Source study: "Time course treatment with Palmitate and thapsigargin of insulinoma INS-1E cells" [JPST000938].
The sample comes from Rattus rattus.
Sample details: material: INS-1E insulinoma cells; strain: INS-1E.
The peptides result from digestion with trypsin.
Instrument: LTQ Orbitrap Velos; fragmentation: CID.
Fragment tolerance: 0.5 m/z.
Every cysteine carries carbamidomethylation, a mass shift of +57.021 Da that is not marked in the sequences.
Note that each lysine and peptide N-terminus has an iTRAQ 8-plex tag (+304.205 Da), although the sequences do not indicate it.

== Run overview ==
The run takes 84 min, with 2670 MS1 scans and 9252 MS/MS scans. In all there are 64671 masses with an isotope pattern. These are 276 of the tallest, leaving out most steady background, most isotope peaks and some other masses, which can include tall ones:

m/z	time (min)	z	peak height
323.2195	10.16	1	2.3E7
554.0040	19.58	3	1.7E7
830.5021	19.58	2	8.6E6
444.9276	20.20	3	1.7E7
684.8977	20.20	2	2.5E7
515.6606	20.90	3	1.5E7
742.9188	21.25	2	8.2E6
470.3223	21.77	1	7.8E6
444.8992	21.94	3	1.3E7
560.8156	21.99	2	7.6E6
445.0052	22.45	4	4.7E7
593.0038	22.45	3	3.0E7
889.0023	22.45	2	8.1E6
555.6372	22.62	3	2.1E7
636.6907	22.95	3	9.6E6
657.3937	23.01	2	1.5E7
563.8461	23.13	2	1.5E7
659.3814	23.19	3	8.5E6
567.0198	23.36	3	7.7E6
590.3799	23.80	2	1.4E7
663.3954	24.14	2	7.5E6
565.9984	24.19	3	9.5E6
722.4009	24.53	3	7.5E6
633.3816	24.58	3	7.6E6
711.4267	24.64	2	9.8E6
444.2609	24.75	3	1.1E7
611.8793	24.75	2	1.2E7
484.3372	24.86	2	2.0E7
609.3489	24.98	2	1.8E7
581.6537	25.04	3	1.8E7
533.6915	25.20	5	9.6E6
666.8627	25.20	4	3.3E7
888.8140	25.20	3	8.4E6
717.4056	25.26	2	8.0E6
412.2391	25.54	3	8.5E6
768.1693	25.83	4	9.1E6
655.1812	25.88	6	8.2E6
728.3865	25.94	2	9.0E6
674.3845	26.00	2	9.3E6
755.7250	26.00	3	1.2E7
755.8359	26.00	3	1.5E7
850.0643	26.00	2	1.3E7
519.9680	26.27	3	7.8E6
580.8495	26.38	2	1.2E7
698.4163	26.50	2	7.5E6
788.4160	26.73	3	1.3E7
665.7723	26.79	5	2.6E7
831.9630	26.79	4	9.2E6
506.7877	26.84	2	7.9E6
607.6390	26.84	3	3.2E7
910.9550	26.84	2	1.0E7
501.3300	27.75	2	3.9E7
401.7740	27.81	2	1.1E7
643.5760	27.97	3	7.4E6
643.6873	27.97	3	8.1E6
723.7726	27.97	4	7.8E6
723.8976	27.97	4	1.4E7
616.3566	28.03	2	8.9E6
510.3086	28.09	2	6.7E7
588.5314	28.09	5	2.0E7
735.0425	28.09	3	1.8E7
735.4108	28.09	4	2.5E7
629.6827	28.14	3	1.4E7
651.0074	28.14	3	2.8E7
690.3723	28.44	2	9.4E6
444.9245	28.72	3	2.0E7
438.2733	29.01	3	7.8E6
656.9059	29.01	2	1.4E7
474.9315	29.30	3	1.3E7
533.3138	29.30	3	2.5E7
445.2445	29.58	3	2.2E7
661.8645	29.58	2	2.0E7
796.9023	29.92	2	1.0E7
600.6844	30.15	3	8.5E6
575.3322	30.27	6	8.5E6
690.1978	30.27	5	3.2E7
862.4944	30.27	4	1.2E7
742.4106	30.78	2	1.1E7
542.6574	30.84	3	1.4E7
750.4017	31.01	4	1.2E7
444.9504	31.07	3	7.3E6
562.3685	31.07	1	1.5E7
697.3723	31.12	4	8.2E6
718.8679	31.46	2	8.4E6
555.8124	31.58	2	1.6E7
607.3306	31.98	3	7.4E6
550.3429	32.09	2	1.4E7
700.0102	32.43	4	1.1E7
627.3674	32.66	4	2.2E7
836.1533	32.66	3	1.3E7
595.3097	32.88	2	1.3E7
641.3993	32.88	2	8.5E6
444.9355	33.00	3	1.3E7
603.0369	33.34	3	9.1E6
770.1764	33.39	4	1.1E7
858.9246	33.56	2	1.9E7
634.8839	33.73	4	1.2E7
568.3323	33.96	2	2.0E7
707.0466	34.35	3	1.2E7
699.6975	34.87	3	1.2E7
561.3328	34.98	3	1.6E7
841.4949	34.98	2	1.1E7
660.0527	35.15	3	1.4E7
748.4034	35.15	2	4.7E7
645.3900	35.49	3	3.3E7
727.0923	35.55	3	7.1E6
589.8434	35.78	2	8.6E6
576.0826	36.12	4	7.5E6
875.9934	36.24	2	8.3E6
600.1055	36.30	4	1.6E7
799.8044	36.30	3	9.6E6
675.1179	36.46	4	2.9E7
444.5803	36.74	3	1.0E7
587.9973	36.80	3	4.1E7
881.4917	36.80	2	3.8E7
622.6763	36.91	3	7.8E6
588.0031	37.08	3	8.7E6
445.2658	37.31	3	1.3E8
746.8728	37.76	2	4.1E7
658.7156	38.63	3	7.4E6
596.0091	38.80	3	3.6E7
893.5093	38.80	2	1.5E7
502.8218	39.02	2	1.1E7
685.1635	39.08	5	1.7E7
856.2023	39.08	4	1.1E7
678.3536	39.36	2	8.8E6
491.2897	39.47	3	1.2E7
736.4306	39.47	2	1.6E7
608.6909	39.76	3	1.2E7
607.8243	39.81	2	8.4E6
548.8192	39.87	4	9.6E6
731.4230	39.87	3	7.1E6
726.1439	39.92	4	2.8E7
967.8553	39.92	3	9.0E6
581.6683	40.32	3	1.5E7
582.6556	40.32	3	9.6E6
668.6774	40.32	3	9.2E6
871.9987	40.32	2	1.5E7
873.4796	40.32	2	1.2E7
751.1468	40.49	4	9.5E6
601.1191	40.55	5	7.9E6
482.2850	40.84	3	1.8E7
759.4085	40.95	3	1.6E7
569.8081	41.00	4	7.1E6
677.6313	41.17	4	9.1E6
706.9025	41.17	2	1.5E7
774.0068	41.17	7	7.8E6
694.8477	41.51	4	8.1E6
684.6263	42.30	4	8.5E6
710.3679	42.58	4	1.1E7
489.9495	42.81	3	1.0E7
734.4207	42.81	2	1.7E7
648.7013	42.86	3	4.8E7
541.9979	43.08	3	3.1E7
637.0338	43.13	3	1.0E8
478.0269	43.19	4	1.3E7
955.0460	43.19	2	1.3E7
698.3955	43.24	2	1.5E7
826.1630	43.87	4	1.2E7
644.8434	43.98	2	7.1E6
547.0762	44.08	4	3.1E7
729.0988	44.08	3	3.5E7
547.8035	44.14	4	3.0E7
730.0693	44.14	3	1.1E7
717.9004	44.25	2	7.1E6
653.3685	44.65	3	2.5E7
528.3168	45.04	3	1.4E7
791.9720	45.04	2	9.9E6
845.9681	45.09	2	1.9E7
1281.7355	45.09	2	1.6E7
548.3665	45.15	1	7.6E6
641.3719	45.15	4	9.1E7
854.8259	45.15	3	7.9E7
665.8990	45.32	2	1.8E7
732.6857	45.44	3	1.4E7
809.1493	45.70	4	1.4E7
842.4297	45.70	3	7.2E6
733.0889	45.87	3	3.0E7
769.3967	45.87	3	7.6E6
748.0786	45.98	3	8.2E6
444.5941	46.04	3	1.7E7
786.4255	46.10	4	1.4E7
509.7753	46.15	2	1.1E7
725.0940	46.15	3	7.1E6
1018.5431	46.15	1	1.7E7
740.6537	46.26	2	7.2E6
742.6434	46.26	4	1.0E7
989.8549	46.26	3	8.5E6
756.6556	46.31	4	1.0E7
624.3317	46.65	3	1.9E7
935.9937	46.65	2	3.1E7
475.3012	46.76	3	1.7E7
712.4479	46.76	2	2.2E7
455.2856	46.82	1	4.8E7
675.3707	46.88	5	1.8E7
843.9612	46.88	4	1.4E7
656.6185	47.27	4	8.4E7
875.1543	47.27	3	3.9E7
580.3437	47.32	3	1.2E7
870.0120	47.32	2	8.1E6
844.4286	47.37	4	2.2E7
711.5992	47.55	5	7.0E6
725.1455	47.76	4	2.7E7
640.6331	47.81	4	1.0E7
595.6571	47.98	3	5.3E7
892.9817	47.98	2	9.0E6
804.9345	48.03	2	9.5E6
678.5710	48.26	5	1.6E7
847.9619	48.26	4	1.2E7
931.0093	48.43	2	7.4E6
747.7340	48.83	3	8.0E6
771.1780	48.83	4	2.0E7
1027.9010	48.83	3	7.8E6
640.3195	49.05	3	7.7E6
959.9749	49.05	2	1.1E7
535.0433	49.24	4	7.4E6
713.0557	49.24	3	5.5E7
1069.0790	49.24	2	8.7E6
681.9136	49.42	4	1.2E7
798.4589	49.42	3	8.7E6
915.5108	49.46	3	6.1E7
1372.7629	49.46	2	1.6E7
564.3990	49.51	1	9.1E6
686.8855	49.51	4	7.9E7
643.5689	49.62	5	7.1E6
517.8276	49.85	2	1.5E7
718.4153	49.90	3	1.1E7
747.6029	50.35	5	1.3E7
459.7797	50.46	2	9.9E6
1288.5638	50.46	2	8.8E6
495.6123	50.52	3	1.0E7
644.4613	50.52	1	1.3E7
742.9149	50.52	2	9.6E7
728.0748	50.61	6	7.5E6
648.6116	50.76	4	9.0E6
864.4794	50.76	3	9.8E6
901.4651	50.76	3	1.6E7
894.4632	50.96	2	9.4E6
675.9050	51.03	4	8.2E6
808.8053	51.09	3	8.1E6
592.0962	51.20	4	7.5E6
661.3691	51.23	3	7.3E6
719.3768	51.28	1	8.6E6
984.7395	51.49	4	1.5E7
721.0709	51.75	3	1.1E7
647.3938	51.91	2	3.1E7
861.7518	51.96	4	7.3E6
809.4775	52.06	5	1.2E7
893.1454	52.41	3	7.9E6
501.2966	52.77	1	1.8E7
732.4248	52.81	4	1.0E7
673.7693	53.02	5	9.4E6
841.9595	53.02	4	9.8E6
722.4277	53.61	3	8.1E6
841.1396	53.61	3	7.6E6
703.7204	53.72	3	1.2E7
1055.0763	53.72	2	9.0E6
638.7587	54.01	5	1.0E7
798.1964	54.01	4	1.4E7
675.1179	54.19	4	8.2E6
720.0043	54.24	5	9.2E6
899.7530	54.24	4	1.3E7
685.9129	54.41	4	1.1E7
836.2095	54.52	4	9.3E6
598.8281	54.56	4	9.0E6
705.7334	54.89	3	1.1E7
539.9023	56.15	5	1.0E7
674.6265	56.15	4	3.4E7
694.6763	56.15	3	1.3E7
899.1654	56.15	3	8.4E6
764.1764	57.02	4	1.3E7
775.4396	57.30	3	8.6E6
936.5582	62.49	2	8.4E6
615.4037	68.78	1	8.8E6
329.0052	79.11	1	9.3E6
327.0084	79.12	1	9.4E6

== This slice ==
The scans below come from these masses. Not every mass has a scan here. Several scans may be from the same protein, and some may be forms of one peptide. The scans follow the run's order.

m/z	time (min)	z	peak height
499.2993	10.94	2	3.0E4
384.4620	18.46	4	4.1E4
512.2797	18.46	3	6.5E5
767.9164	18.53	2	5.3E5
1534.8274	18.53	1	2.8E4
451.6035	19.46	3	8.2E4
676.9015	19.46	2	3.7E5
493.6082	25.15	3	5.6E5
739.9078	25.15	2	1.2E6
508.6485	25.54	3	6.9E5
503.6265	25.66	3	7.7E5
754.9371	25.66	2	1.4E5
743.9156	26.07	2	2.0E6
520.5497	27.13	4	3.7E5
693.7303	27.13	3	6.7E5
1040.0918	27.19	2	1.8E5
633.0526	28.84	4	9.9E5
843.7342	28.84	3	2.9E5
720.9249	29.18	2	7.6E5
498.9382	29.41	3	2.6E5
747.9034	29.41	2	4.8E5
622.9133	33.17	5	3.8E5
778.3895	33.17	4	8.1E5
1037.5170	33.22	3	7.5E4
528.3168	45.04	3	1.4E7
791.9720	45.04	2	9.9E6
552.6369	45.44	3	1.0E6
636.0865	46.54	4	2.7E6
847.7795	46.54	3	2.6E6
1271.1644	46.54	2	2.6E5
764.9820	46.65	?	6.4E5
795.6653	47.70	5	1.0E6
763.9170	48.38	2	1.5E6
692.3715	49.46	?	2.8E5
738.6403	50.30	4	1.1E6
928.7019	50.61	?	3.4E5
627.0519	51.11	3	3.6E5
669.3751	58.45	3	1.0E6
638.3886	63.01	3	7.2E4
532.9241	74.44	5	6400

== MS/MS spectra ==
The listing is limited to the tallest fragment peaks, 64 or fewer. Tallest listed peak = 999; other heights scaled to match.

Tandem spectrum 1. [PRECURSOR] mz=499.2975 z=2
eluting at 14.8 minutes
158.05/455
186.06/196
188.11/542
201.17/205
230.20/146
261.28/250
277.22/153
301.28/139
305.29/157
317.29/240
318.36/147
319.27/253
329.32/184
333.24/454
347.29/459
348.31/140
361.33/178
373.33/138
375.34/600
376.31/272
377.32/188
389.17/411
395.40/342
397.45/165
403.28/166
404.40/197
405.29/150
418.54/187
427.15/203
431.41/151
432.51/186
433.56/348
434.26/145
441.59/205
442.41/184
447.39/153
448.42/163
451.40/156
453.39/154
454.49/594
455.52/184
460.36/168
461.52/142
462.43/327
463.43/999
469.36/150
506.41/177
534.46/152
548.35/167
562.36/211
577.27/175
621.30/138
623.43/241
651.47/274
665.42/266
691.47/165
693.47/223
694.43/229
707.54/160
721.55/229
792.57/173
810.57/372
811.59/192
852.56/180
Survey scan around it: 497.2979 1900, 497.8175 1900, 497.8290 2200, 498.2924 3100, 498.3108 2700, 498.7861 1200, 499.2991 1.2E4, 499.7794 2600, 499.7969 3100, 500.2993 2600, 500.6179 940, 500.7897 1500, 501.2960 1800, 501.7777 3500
Potential peptides: unassigned

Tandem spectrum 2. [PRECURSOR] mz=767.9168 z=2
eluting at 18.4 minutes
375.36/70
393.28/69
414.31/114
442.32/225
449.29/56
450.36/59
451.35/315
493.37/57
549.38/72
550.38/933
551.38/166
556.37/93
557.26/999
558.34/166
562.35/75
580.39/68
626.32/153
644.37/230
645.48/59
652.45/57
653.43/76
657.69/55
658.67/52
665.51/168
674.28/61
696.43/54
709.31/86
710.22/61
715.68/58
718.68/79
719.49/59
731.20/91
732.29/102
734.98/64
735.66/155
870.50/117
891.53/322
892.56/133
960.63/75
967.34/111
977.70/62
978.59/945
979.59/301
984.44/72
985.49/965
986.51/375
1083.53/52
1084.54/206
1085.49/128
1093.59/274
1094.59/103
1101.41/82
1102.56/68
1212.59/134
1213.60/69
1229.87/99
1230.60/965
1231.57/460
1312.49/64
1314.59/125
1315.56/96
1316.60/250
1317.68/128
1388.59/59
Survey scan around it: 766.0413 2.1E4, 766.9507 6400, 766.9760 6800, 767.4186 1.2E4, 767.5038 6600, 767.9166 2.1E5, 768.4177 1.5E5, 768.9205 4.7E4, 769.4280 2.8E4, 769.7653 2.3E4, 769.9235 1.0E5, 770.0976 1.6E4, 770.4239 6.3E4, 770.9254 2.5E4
Potential peptides:
- HDSPEDVK 0.99
Annotation: y(1) 451.35 | y(2) 550.38 | y(3) 665.51 | y(5) 891.53 | y(6) 978.59 | y(7) 1093.59 | b(1) 442.32 | b(2) 557.26 | b(3) 644.37 | b(5) 870.50 | b(6) 985.49 | b(7) 1084.54 | y(6)-H2O 960.63 | b(3)-H2O 626.32 | a(1) 414.31 | y(2) 13C 551.38 | b(2) 13C 558.34 | b(3) 13C 645.48 | y(5) 13C 892.56 | y(6) 13C 979.59 | b(6) 13C 986.51 | b(7) 13C 1085.49 | y(7) 13C 1094.59

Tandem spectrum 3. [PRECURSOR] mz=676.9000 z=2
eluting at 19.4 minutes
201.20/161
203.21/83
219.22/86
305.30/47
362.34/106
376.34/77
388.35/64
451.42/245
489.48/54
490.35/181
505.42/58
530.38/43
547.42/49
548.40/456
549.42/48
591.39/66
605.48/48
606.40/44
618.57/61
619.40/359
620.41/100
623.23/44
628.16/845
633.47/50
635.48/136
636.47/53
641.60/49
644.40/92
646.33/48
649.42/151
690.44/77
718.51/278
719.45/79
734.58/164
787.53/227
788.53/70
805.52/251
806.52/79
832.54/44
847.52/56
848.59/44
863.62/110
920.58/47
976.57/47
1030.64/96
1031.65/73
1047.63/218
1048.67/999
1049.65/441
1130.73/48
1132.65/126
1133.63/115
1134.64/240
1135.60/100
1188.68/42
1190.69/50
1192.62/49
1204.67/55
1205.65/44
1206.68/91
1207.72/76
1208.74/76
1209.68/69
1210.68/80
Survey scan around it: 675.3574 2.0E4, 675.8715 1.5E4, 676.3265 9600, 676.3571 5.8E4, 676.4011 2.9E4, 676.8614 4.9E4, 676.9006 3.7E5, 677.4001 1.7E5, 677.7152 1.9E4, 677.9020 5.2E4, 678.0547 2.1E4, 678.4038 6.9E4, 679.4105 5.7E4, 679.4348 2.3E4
Potential peptides:
- GQEVSPK 0.99
Annotation: y(1) 451.42 | y(2) 548.40 | y(3) 635.48 | y(4) 734.58 | y(5) 863.62 | b(1) 362.34 | b(2) 490.35 | b(3) 619.40 | b(4) 718.51 | b(5) 805.52 | y(2)-H2O 530.38 | b(5)-H2O 787.53 | a(3) 591.39 | y(2) 13C 549.42 | b(3) 13C 620.41 | y(3) 13C 636.47 | b(4) 13C 719.45 | b(5) 13C 806.52

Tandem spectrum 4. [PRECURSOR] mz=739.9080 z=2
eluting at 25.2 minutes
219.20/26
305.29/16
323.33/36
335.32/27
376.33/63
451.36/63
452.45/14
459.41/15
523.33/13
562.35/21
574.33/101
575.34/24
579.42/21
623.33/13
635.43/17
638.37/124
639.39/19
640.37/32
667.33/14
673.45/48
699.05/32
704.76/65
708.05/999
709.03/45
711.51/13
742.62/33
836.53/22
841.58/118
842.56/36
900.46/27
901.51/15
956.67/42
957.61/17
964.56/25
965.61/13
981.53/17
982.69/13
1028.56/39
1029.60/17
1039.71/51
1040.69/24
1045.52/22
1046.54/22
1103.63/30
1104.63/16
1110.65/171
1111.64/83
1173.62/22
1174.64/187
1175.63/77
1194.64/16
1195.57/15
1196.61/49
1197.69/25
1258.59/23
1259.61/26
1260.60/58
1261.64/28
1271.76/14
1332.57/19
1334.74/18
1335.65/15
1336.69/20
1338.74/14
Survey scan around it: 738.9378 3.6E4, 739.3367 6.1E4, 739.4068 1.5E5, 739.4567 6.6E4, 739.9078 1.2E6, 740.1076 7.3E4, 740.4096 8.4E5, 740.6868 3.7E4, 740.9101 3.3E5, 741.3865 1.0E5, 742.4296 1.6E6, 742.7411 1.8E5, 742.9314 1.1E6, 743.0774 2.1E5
Potential peptides:
- AM[Oxidation]DVYQK 0.90
Annotation: y(1) 451.36 | y(2) 579.42 | y(3) 742.62 | y(4) 841.58 | y(5) 956.67 | y(6) 1103.63 | b(1) 376.33 | b(3) 638.37 | b(5) 900.46 | b(6) 1028.56 | y(2)-NH3 562.35 | y(1) 13C 452.45 | b(3) 13C 639.39 | y(4) 13C 842.56 | b(5) 13C 901.51 | y(5) 13C 957.61 | b(6) 13C 1029.60 | y(6) 13C 1104.63

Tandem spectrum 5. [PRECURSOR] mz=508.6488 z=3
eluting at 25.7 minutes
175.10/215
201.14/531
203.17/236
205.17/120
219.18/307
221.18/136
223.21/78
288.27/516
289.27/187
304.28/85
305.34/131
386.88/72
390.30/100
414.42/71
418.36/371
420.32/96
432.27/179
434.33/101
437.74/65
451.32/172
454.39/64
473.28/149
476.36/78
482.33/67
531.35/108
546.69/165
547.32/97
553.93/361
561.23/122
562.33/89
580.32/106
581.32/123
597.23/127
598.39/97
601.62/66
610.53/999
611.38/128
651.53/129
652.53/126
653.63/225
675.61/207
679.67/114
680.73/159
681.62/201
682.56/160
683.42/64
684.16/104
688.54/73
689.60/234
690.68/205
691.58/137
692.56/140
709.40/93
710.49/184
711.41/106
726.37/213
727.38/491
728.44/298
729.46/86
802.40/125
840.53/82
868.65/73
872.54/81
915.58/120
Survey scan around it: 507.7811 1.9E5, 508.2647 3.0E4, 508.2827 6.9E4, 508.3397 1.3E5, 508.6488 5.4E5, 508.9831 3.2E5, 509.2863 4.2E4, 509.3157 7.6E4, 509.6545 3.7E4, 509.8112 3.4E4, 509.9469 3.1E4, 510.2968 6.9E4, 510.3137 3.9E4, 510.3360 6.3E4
Potential peptides:
- ILKEQER 0.99
Annotation: y(1) 175.10 | y(2) 304.28 | y(3) 432.27 | y(4) 561.23 | y(6)^2 553.93 | b(1) 418.36 | b(2) 531.35 | b(3)^2 482.33 | b(6)^2 675.61 | y(3)-H2O 414.42 | a(1) 390.30

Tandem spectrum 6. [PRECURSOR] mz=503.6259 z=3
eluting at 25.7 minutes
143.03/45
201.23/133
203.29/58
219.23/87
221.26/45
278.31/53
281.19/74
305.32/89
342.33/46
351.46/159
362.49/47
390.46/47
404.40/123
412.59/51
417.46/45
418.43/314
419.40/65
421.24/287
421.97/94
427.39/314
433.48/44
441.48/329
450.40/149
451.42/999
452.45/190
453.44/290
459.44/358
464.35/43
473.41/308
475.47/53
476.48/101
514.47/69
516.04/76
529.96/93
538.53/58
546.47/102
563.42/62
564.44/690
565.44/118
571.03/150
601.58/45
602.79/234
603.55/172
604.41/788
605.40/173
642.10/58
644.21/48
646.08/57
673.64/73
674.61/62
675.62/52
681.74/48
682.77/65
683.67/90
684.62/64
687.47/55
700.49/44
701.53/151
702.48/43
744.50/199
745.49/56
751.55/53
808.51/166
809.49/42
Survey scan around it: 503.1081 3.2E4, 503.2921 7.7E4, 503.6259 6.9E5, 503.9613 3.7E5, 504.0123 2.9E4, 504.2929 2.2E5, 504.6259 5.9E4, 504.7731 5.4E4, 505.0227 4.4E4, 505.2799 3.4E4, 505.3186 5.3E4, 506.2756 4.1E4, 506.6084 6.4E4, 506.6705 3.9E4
Potential peptides:
- IADM[Oxidation]GHLK 0.99
Annotation: y(1) 451.42 | y(2) 564.44 | y(3) 701.53 | y(3)^2 351.46 | y(5)^2 453.44 | b(1) 418.43 | b(3) 604.41 | b(4) 751.55 | b(5) 808.51 | b(6)^2 473.41 | b(7)^2 529.96 | a(1) 390.46 | y(7)^2 or y(2)-H2O 546.47 | b(1) 13C 419.40 | y(1) 13C 452.45 | y(2) 13C 565.44 | b(3) 13C 605.40 | y(3) 13C 702.48 | b(5) 13C 809.49

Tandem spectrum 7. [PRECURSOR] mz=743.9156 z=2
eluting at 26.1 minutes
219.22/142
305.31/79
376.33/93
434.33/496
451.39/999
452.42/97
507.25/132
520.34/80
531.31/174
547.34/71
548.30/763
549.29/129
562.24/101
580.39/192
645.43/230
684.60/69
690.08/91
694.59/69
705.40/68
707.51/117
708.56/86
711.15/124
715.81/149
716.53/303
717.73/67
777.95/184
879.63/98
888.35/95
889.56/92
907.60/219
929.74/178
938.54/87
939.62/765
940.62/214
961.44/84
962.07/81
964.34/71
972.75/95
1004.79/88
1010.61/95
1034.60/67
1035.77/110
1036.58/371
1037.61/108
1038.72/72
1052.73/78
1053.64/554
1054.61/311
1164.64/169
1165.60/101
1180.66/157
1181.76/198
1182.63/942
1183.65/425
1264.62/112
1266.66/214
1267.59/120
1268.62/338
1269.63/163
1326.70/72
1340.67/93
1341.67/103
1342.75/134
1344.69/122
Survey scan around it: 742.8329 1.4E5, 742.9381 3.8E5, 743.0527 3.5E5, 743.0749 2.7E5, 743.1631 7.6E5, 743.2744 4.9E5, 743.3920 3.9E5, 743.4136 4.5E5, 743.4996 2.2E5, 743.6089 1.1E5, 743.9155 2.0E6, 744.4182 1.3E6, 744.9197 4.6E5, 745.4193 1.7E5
Potential peptides:
- ENPVYEK 0.95
Annotation: y(1) 451.39 | y(2) 580.39 | y(5) 939.62 | y(6) 1053.64 | b(1) 434.33 | b(2) 548.30 | b(3) 645.43 | b(5) 907.60 | b(6) 1036.58 | b(2)-NH3 531.31 | a(2) 520.34 | y(1) 13C 452.42 | b(2) 13C 549.29 | y(5) 13C 940.62 | b(6) 13C 1037.61 | y(6) 13C 1054.61

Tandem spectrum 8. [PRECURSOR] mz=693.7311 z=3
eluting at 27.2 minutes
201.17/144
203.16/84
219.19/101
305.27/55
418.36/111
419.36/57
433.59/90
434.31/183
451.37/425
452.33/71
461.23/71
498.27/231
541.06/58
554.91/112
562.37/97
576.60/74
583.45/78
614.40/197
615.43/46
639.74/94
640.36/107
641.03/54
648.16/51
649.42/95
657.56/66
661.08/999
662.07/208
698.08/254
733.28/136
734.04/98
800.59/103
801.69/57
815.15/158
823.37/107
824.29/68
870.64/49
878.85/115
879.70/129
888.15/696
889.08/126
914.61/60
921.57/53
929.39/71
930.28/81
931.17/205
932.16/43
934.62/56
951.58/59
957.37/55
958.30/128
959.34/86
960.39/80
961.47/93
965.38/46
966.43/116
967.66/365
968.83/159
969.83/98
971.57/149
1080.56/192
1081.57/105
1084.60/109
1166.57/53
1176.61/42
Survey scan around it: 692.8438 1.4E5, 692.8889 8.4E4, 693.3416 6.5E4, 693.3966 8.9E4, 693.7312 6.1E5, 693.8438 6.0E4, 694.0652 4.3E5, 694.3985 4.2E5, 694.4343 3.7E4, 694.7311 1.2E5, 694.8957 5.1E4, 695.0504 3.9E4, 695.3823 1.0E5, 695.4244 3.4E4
Potential peptides:
- EKELGNDAYK 0.99
Annotation: y(1) 451.37 | y(2) 614.40 | y(4) 800.59 | y(5) 914.61 | y(6) 971.57 | y(7) 1084.60 | y(9)^2 823.37 | b(1) 434.31 | b(3)^2 498.27 | b(4)^2 554.91 | b(5)^2 583.45 | b(6)^2 640.36 | b(7)^2 698.08 | b(9)^2 815.15 | a(3) 967.66 | y(1) 13C 452.33 | y(2) 13C 615.43 | y(4) 13C 801.69

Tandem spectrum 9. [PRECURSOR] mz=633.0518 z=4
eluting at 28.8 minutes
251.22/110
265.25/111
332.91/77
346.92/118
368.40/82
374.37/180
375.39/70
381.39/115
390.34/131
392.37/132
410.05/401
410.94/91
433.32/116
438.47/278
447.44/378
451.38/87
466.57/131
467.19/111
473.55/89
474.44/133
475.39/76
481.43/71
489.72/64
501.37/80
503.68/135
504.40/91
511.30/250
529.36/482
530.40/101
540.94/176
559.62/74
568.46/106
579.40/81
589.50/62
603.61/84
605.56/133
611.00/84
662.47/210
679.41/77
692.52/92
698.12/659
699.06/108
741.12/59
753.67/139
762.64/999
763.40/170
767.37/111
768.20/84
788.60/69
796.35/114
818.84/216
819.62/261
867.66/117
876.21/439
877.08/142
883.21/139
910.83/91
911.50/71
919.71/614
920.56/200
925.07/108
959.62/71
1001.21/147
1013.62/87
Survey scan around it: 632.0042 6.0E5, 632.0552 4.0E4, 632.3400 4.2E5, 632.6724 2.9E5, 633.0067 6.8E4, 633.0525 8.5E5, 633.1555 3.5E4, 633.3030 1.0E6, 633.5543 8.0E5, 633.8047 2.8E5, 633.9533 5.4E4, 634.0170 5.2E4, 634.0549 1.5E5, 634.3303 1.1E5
Potential peptides:
- SHYSNIEANESEEERQFR 0.99
Annotation: y(5)^2 368.40 | y(9)^2 605.56 | y(10)^2 662.47 | y(11)^2 698.12 | y(12)^2 762.64 | y(13)^2 818.84 | y(14)^2 876.21 | y(15)^2 919.71 | y(16)^2 1001.21 | b(1) 392.37 | b(2) 529.36 | b(2)^2 265.25 | b(3) 692.52 | b(3)^2 346.92 | b(4)^2 390.34 | b(5)^2 447.44 | b(7)^2 568.46 | b(2)-H2O 511.30 | a(2) 501.37 | b(2) 13C 530.40

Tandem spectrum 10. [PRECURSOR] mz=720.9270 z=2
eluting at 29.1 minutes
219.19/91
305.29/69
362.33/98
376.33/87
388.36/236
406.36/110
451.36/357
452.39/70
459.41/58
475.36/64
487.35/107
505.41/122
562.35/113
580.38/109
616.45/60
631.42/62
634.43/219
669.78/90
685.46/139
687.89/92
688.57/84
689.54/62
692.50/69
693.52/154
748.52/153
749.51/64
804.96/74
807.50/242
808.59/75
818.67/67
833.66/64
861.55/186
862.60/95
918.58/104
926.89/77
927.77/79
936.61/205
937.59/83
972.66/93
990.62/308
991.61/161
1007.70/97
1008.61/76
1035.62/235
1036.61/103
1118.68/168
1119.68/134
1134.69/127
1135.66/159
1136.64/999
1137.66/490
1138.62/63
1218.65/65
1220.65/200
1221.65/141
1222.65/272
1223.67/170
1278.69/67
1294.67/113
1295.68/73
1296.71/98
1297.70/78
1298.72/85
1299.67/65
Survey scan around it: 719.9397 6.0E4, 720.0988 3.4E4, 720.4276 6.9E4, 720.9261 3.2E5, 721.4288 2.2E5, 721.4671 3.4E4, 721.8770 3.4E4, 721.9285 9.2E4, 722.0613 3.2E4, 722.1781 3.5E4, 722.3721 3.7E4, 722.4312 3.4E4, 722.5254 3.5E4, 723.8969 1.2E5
Potential peptides:
- TVENLEK 0.99
Annotation: y(1) 451.36 | y(2) 580.38 | y(3) 693.52 | y(4) 807.50 | y(5) 936.61 | y(6) 1035.62 | b(1) 406.36 | b(2) 505.41 | b(3) 634.43 | b(4) 748.52 | b(5) 861.55 | b(6) 990.62 | y(2)-H2O 562.35 | y(5)-H2O 918.58 | b(2)-H2O 487.35 | b(3)-H2O 616.45 | b(6)-H2O 972.66 | a(5) 833.66 | y(1) 13C 452.39 | b(4) 13C 749.51 | y(4) 13C 808.59 | b(5) 13C 862.60 | y(5) 13C 937.59 | b(6) 13C 991.61 | y(6) 13C 1036.61

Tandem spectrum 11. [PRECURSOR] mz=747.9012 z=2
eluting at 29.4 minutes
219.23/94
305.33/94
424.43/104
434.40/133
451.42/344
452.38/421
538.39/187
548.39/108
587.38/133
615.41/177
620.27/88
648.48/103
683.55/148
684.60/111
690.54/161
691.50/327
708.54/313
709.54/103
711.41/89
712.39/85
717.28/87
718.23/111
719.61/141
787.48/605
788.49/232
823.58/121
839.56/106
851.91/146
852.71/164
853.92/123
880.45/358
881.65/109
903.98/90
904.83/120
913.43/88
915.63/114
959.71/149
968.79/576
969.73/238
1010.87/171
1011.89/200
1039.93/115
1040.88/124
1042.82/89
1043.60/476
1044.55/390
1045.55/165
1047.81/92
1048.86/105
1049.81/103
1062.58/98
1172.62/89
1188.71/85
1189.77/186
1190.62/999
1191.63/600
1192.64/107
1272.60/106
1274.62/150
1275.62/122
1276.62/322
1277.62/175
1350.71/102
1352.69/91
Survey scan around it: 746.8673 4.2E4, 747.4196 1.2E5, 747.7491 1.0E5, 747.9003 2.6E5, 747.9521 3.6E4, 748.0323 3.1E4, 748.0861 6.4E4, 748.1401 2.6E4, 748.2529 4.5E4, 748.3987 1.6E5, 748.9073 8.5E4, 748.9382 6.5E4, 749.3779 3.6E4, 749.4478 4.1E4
Potential peptides:
- FYGDQEK 0.99
Annotation: y(1) 451.42 | y(3) 708.54 | y(4) 823.58 | y(5) 880.45 | y(6) 1043.60 | b(1) 452.38 | b(2) 615.41 | b(4) 787.48 | b(5) 915.63 | y(1)-NH3 434.40 | y(3)-NH3 691.50 | a(1) 424.43 | a(2) 587.38 | y(3) 13C 709.54 | b(4) 13C 788.49 | y(5) 13C 881.65

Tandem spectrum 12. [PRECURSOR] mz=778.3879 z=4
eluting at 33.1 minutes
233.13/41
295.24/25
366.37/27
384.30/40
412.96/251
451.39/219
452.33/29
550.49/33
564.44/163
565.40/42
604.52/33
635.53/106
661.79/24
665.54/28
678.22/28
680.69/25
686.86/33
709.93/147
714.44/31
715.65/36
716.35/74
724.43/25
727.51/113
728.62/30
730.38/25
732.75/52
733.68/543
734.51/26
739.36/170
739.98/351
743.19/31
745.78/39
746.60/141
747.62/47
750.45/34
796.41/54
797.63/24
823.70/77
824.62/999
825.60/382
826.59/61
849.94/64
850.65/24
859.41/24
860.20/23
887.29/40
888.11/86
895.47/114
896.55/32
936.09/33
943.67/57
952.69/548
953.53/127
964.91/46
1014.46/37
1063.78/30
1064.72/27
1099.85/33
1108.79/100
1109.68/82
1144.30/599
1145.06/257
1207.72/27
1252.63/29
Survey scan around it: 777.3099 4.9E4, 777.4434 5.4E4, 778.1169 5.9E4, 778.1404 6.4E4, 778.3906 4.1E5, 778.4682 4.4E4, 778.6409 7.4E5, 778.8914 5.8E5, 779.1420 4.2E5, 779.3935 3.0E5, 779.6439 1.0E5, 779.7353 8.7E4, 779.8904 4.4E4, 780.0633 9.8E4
Potential peptides:
- YCRPESQEHPEADPGSAAPYLK 0.99
Annotation: y(1) 451.39 | y(2) 564.44 | y(3) 727.51 | y(4) 824.62 | y(4)^2 412.96 | y(9) 1207.72 | b(9)^2 746.60 | b(11)^2 859.41 | b(13)^2 952.69 | b(13)^3 635.53 | b(17)^2 1108.79 | b(17)^3 739.36 | b(18)^2 1144.30 | y(1) 13C 452.33 | y(2) 13C 565.40 | y(3) 13C 728.62 | y(4) 13C 825.60

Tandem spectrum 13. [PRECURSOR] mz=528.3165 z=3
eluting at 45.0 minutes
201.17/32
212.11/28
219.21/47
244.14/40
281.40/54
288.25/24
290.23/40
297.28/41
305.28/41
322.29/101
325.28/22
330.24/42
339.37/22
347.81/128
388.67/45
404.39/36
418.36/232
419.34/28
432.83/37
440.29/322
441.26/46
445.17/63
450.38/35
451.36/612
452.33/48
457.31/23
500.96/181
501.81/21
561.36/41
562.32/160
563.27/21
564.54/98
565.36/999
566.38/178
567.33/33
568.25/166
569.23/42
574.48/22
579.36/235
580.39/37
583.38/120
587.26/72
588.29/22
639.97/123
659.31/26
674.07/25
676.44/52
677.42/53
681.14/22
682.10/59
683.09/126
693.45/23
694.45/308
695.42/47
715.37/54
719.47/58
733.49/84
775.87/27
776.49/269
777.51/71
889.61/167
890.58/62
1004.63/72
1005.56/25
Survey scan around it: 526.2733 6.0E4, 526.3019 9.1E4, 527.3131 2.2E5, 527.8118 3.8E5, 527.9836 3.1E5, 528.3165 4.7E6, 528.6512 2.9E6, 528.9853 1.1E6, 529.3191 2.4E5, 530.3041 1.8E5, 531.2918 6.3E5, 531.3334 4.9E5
Potential peptides:
- LFPGGLDQK 0.99
Annotation: y(1) 451.36 | y(2) 579.36 | y(2)^2 290.23 | y(3) 694.45 | y(3)^2 347.81 | y(4)^2 404.39 | y(5)^2 432.83 | y(8)^2 583.38 | b(1) 418.36 | b(2) 565.36 | b(4) 719.47 | b(5) 776.49 | b(6) 889.61 | b(7) 1004.63 | y(2)-H2O 561.36 | y(2)-NH3 562.32 | y(3)-H2O 676.44 | y(3)-NH3 677.42 | y(7)-H2O^2 500.96 | b(1) 13C 419.34 | y(2)-NH3 13C 563.27 | b(2) 13C 566.38 | y(2) 13C 580.39 | y(3) 13C 695.42 | b(5) 13C 777.51 | b(6) 13C 890.58 | b(7) 13C 1005.56

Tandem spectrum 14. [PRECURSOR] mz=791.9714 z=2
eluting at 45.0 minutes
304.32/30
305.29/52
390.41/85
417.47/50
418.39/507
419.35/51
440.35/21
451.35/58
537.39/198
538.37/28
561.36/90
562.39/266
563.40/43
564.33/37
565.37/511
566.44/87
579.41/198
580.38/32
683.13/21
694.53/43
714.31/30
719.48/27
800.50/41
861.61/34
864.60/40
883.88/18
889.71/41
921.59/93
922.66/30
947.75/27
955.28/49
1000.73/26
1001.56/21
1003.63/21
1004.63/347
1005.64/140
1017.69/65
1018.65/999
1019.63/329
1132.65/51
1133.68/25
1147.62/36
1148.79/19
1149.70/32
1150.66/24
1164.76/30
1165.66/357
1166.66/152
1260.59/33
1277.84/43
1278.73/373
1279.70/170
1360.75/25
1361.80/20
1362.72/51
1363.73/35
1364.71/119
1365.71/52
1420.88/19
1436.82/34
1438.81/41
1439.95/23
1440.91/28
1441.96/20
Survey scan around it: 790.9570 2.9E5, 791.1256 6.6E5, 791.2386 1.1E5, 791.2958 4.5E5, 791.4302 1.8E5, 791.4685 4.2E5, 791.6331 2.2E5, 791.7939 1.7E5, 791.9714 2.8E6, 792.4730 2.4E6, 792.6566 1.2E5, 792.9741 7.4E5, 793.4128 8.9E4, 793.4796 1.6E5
The same neutral mass as scan 13, at another charge and at about the same time. Shared peaks include scan 13's b(1), b(2), b(4), b(6), b(7), y(1), y(2) and y(3).
Potential peptides:
- LFPGGLDQK 0.99
Annotation: y(1) 451.35 | y(2) 579.41 | y(3) 694.53 | y(5) 864.60 | y(6) 921.59 | y(7) 1018.65 | y(8) 1165.66 | b(1) 418.39 | b(2) 565.37 | b(4) 719.48 | b(6) 889.71 | b(7) 1004.63 | b(8) 1132.65 | y(2)-H2O 561.36 | y(2)-NH3 562.39 | y(8)-H2O 1147.62 | a(1) 390.41 | a(2) 537.39 | a(6) 861.61 | b(1) 13C 419.35 | y(2)-NH3 13C 563.40 | b(2) 13C 566.44 | y(2) 13C 580.38 | y(6) 13C 922.66 | b(7) 13C 1005.64 | y(7) 13C 1019.63 | b(8) 13C 1133.68 | y(8) 13C 1166.66

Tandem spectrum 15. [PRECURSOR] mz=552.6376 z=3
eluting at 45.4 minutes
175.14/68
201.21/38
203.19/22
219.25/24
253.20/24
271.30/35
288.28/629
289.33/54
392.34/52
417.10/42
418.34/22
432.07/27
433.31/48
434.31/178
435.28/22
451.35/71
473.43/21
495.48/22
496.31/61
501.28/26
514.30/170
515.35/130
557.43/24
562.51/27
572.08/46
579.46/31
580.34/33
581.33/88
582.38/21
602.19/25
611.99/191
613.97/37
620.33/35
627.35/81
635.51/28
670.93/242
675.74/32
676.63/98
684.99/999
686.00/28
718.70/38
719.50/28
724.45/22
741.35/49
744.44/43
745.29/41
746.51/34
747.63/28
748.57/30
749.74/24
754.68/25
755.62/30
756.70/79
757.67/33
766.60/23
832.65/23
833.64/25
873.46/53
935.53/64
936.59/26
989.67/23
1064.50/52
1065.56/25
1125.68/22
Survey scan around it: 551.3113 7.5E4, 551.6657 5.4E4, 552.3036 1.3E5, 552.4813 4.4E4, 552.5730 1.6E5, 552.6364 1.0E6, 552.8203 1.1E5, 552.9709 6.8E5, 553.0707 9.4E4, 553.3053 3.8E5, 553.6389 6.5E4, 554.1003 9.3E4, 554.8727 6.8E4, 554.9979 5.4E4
Potential peptides:
- EFYERLPELR 0.99
Annotation: y(1) 175.14 | y(2) 288.28 | y(4) 514.30 | y(5) 627.35 | y(6)^2 392.34 | y(9)^2 611.99 | b(1) 434.31 | b(2) 581.33 | b(3) 744.44 | b(4) 873.46 | b(7)^2 620.33 | b(8)^2 684.99 | y(4)-H2O 496.31 | b(8)-NH3^2 676.63 | b(1) 13C 435.28 | b(2) 13C 582.38

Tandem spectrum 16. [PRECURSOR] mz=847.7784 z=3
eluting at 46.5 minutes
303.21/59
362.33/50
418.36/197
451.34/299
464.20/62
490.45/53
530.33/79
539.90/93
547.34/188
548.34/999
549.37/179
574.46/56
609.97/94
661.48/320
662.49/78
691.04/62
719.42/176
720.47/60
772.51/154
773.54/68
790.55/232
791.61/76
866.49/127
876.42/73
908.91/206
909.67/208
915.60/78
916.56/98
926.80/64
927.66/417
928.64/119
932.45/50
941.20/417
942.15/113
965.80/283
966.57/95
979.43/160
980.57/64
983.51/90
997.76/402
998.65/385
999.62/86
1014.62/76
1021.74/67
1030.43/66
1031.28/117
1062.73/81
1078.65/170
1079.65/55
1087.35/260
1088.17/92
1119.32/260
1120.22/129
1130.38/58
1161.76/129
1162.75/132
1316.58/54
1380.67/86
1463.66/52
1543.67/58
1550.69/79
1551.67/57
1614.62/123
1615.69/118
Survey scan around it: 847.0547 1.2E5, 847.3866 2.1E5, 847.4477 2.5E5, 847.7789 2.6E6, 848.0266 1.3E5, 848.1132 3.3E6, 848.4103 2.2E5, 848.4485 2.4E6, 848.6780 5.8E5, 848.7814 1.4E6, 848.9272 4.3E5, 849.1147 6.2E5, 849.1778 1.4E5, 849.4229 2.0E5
Potential peptides:
- IEGDM[Oxidation]IVCAAYAHELPK 0.99
Annotation: y(1) 451.34 | y(2) 548.34 | y(3) 661.48 | y(4) 790.55 | y(5) 927.66 | y(6) 998.65 | y(7) 1161.76 | y(10) 1463.66 | y(16)^2 1062.73 | b(1) 418.36 | b(2) 547.34 | b(4) 719.42 | b(5) 866.49 | b(6) 979.43 | b(7) 1078.65 | b(7)^2 539.90 | b(10) 1380.67 | b(10)^2 691.04 | b(11) 1543.67 | b(13)^2 876.42 | b(14)^2 941.20 | b(15)^2 997.76 | y(5)-H2O 909.67 | b(11)^2 or y(4)-H2O 772.51 | y(2) 13C 549.37 | y(3) 13C 662.49 | b(4) 13C 720.47 | y(4) 13C 791.61 | y(5) 13C 928.64 | y(6) 13C 999.62 | b(7) 13C 1079.65

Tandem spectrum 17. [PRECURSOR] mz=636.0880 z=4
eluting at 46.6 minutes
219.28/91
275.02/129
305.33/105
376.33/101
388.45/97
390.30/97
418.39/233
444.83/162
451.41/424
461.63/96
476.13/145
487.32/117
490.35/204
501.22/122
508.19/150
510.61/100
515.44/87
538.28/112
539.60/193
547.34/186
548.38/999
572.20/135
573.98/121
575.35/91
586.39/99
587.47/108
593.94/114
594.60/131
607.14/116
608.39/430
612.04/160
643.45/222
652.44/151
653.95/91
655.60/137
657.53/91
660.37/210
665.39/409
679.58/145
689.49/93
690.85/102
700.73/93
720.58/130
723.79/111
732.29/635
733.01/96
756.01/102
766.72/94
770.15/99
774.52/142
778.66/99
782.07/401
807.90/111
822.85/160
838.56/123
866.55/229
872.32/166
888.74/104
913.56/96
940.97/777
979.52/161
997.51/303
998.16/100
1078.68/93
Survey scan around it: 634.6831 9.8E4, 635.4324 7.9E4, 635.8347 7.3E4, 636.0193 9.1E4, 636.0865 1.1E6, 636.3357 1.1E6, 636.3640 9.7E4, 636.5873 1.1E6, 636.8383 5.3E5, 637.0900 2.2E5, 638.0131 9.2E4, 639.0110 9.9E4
The same neutral mass as scan 16, in a different charge state and at about the same time. Recurring here: that scan's b(5), b(6), b(7), b(10)^2, b(14)^2, b(15)^2, y(1) and y(2).
Potential peptides:
- IEGDM[Oxidation]IVCAAYAHELPK 0.99
Annotation: y(1) 451.41 | y(2) 548.38 | y(9)^2 652.44 | y(10)^2 732.29 | y(11)^2 782.07 | y(12)^2 838.56 | y(15)^2 998.16 | b(1) 418.39 | b(2) 547.34 | b(5) 866.55 | b(6) 979.52 | b(7) 1078.68 | b(9)^2 655.60 | b(10)^2 690.85 | b(12)^2 807.90 | b(14)^2 940.97 | b(15)^2 997.51 | b(3)-H2O 586.39 | a(1) 390.30 | y(3)-H2O or y(9)-H2O^2 643.45

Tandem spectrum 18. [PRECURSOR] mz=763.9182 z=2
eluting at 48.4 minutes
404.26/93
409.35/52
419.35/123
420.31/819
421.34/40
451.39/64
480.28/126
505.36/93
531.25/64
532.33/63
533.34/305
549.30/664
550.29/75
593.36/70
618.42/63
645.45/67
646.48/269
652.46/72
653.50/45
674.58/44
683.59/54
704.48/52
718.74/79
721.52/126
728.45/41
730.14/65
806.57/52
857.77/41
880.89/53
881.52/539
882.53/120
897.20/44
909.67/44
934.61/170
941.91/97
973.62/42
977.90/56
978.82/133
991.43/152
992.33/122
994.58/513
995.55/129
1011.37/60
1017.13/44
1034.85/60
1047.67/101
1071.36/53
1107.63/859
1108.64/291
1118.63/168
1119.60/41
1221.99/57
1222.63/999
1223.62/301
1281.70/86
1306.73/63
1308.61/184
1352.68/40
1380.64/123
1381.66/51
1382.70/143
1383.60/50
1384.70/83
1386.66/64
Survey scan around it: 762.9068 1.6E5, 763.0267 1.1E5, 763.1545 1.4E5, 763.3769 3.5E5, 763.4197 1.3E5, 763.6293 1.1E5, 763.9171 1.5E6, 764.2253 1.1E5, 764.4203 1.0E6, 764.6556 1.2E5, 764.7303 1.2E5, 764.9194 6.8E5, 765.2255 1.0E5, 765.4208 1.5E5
Potential peptides:
- DIICQIAYAR 0.99
Annotation: y(3) 409.35 | y(4) 480.28 | y(5) 593.36 | y(6) 721.52 | y(7) 881.52 | y(8) 994.58 | y(9) 1107.63 | b(1) 420.31 | b(2) 533.34 | b(3) 646.48 | b(4) 806.57 | b(5) 934.61 | b(6) 1047.67 | b(7) 1118.63 | b(8) 1281.70 | b(9) 1352.68 | y(6)-NH3 704.48 | a(2) 505.36 | a(3) 618.42 | b(1) 13C 421.34 | y(7) 13C 882.53 | y(8) 13C 995.55 | y(9) 13C 1108.64 | b(7) 13C 1119.60

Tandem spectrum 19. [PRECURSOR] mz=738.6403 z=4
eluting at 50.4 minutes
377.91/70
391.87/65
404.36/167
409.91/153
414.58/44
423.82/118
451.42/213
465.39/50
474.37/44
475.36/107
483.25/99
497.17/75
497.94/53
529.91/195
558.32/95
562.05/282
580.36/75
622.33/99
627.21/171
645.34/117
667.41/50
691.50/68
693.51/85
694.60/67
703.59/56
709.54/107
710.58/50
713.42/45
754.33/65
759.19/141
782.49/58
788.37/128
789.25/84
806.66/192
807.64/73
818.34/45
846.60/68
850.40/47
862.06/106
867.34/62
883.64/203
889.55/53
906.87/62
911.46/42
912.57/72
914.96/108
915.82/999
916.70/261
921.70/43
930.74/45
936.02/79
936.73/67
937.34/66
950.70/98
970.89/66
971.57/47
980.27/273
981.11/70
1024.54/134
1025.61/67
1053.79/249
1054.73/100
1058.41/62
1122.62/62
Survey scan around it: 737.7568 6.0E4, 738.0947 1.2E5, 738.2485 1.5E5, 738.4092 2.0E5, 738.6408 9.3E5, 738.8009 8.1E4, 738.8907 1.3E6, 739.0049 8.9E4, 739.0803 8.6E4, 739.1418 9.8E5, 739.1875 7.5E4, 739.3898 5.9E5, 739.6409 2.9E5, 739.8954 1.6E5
Potential peptides:
- VAM[Oxidation]SHFEPSEYIRYDLLEK 0.99
Annotation: y(1) 451.42 | y(2) 580.36 | y(3) 693.51 | y(4) 806.66 | y(5) 921.70 | y(9)^2 759.19 | y(12)^2 915.82 | y(13)^2 980.27 | y(14)^2 1053.79 | b(1) 404.36 | b(2) 475.36 | b(3) 622.33 | b(5) 846.60 | b(5)^2 423.82 | b(7) 1122.62 | b(7)^2 562.05 | b(4)-H2O 691.50 | b(4) or b(10)-H2O^2 709.54 | y(4) 13C 807.64

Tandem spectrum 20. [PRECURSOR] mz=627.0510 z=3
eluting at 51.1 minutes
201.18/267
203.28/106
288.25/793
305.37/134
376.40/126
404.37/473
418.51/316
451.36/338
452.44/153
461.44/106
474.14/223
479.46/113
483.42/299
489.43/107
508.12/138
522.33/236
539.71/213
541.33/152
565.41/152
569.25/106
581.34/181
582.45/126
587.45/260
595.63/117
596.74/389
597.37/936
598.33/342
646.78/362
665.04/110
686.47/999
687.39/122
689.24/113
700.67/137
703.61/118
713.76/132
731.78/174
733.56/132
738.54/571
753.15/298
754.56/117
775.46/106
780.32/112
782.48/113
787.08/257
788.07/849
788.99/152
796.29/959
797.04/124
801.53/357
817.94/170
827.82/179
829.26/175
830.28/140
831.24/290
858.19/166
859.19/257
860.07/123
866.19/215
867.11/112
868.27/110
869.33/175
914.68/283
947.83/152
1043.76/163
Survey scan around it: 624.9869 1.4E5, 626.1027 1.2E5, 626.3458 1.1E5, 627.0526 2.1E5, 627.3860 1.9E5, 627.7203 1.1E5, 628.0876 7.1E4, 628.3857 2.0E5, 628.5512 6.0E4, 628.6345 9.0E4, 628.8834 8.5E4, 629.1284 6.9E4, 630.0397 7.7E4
Potential peptides:
- VKELDVLGELR 0.99
Annotation: y(2) 288.25 | y(5) 587.45 | y(6) 686.47 | y(7) 801.53 | y(8) 914.68 | y(9) 1043.76 | y(9)^2 522.33 | y(10)^2 738.54 | b(1) 404.37 | b(3)^2 483.42 | b(5)^2 597.37 | b(6)^2 646.78 | b(7)^2 703.61 | b(9)^2 796.29 | a(1) 376.40 | y(6) 13C 687.39

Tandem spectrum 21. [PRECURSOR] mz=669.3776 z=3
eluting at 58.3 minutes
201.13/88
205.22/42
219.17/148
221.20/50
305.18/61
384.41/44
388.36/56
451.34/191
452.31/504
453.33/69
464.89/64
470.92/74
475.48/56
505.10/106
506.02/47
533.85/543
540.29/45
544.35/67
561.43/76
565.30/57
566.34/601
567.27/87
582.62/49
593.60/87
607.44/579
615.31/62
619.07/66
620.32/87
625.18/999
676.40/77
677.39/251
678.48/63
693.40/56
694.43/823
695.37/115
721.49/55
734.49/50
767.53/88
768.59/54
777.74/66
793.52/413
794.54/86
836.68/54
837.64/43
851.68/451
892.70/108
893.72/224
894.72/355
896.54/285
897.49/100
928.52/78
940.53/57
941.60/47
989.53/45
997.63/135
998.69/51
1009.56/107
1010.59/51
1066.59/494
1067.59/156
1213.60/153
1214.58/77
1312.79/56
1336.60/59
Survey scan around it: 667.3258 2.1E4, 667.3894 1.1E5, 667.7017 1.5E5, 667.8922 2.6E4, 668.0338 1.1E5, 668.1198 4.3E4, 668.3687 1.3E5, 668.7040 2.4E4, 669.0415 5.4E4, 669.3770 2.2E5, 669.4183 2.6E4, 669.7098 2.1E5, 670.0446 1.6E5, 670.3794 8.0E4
Potential peptides:
- FPAFELGFVQKD 0.99
Annotation: y(2) 566.34 | y(3) 694.43 | y(4) 793.52 | y(5) 940.53 | y(5)^2 470.92 | y(6) 997.63 | b(1) 452.31 | b(4) 767.53 | b(5) 896.54 | b(6) 1009.56 | b(6)^2 505.10 | b(7) 1066.59 | b(7)^2 533.85 | b(8) 1213.60 | b(8)^2 607.44 | b(9) 1312.79 | y(3)-H2O 676.40 | y(3)-NH3 677.39 | b(3) or y(8)^2 620.32 | b(1) 13C 453.33 | y(2) 13C 567.27 | y(3)-NH3 13C 678.48 | y(3) 13C 695.37 | b(4) 13C 768.59 | y(4) 13C 794.54 | b(5) 13C 897.49 | y(6) 13C 998.69 | b(6) 13C 1010.59 | b(7) 13C 1067.59 | b(8) 13C 1214.58

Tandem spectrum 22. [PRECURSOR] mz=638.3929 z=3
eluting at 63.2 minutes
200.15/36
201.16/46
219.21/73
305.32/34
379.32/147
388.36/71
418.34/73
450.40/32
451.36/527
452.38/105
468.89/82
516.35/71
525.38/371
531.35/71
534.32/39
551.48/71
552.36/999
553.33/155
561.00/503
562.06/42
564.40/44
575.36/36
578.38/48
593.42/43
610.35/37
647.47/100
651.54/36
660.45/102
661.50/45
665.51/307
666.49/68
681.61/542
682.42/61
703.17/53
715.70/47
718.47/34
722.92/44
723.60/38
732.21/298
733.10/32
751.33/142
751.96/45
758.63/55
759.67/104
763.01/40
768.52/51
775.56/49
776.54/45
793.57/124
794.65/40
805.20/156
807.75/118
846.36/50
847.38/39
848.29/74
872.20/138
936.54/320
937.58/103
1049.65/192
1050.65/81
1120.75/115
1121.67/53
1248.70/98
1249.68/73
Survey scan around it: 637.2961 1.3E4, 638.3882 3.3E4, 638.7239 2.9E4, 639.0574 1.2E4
Potential peptides:
- LLEFELAQLTK 0.99
Annotation: y(1) 451.36 | y(2) 552.36 | y(3) 665.51 | y(4) 793.57 | b(1) 418.34 | b(2) 531.35 | b(3) 660.45 | b(5) 936.54 | b(5)^2 468.89 | b(6) 1049.65 | b(6)^2 525.38 | b(7) 1120.75 | b(7)^2 561.00 | b(8) 1248.70 | b(9)^2 681.61 | b(10)^2 732.21 | y(2)-H2O 534.32 | y(3)-H2O 647.47 | y(4)-H2O 775.56 | b(6)-H2O^2 516.35 | b(10)-H2O^2 722.92 | y(1) 13C 452.38 | y(2) 13C 553.33 | b(3) 13C 661.50 | y(3) 13C 666.49 | y(4) 13C 794.65 | b(5) 13C 937.58 | b(6) 13C 1050.65 | b(7) 13C 1121.67 | b(8) 13C 1249.68

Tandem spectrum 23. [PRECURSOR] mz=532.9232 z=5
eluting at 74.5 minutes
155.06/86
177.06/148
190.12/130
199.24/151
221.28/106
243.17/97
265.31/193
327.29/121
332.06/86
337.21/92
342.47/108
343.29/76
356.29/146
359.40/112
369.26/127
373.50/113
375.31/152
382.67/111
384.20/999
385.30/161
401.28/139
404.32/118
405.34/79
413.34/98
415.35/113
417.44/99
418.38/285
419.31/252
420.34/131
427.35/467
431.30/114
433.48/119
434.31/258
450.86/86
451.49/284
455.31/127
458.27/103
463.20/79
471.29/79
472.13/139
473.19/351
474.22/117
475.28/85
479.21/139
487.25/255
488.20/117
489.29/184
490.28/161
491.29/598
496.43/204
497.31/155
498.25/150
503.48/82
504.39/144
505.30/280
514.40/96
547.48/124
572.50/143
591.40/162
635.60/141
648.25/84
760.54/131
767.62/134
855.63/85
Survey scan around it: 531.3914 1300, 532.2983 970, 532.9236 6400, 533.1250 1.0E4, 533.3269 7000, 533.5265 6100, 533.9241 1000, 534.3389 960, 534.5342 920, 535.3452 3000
Potential peptides: unassigned

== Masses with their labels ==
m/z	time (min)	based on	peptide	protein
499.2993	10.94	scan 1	unlabelled	-
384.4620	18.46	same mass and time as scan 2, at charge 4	HDSPEDVK	Stip1
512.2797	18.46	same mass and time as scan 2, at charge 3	HDSPEDVK	Stip1
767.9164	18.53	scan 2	HDSPEDVK	Stip1
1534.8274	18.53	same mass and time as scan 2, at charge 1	HDSPEDVK	Stip1
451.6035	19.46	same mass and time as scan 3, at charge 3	GQEVSPK	Uchl1
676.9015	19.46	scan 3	GQEVSPK	Uchl1
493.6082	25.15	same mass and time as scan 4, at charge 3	AM[Oxidation]DVYQK	Stip1
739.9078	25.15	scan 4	AM[Oxidation]DVYQK	Stip1
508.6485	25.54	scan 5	ILKEQER	Stip1
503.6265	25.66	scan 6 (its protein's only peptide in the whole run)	IADM[Oxidation]GHLK	Pcna (rests on one peptide)
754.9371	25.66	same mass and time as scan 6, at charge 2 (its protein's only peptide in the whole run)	IADM[Oxidation]GHLK	Pcna (rests on one peptide)
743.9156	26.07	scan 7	ENPVYEK	Rpl5
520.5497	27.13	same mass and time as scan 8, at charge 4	EKELGNDAYK	Stip1
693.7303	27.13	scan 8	EKELGNDAYK	Stip1
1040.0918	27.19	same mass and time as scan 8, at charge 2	EKELGNDAYK	Stip1
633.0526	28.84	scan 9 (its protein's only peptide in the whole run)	SHYSNIEANESEEERQFR	Capns1 (rests on one peptide)
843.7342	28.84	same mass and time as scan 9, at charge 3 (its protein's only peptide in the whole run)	SHYSNIEANESEEERQFR	Capns1 (rests on one peptide)
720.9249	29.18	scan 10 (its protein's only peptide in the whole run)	TVENLEK	Nt5c2 (rests on one peptide)
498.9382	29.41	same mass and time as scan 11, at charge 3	FYGDQEK	Calr
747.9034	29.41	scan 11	FYGDQEK	Calr
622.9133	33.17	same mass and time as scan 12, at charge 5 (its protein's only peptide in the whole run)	YCRPESQEHPEADPGSAAPYLK	Stat3 (rests on one peptide)
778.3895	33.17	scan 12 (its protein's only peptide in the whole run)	YCRPESQEHPEADPGSAAPYLK	Stat3 (rests on one peptide)
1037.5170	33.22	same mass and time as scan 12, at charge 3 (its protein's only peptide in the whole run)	YCRPESQEHPEADPGSAAPYLK	Stat3 (rests on one peptide)
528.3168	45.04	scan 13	LFPGGLDQK	Calr
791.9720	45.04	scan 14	LFPGGLDQK	Calr
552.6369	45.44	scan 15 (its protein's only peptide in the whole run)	EFYERLPELR	Pygb (rests on one peptide)
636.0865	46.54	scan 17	IEGDM[Oxidation]IVCAAYAHELPK	Rpl5
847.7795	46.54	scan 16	IEGDM[Oxidation]IVCAAYAHELPK	Rpl5
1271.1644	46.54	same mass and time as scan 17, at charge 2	IEGDM[Oxidation]IVCAAYAHELPK	Rpl5
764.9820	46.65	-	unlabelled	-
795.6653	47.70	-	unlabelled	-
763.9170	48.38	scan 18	DIICQIAYAR	Rpl5
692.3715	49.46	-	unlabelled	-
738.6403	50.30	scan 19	VAM[Oxidation]SHFEPSEYIRYDLLEK	Aco2
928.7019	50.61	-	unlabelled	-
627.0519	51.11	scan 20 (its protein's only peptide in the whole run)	VKELDVLGELR	Golgb1 (rests on one peptide)
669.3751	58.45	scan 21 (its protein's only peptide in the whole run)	FPAFELGFVQKD	Lancl2 (rests on one peptide)
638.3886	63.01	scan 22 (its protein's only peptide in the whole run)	LLEFELAQLTK	Rock1 (rests on one peptide)
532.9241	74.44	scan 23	unlabelled	-

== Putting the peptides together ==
- Scans 2, 4, 5 and 8: 4 peptides of Stress-induced-phosphoprotein 1 (Stip1, O35814, Rattus norvegicus). These scans cover residues 228-237, 345-351, 447-453 and 479-486 of its 543 residues.
- Scans 7, 16, 17 and 18: 3 peptides of Large ribosomal subunit protein uL18 (Rpl5, P09895, Rattus norvegicus). These scans cover residues 59-85 and 249-255 of its 297 residues.
- Scans 11, 13 and 14: 2 peptides of Calreticulin (Calr, P18418, Rattus norvegicus). These scans cover residues 56-62 and 112-120 of its 416 residues.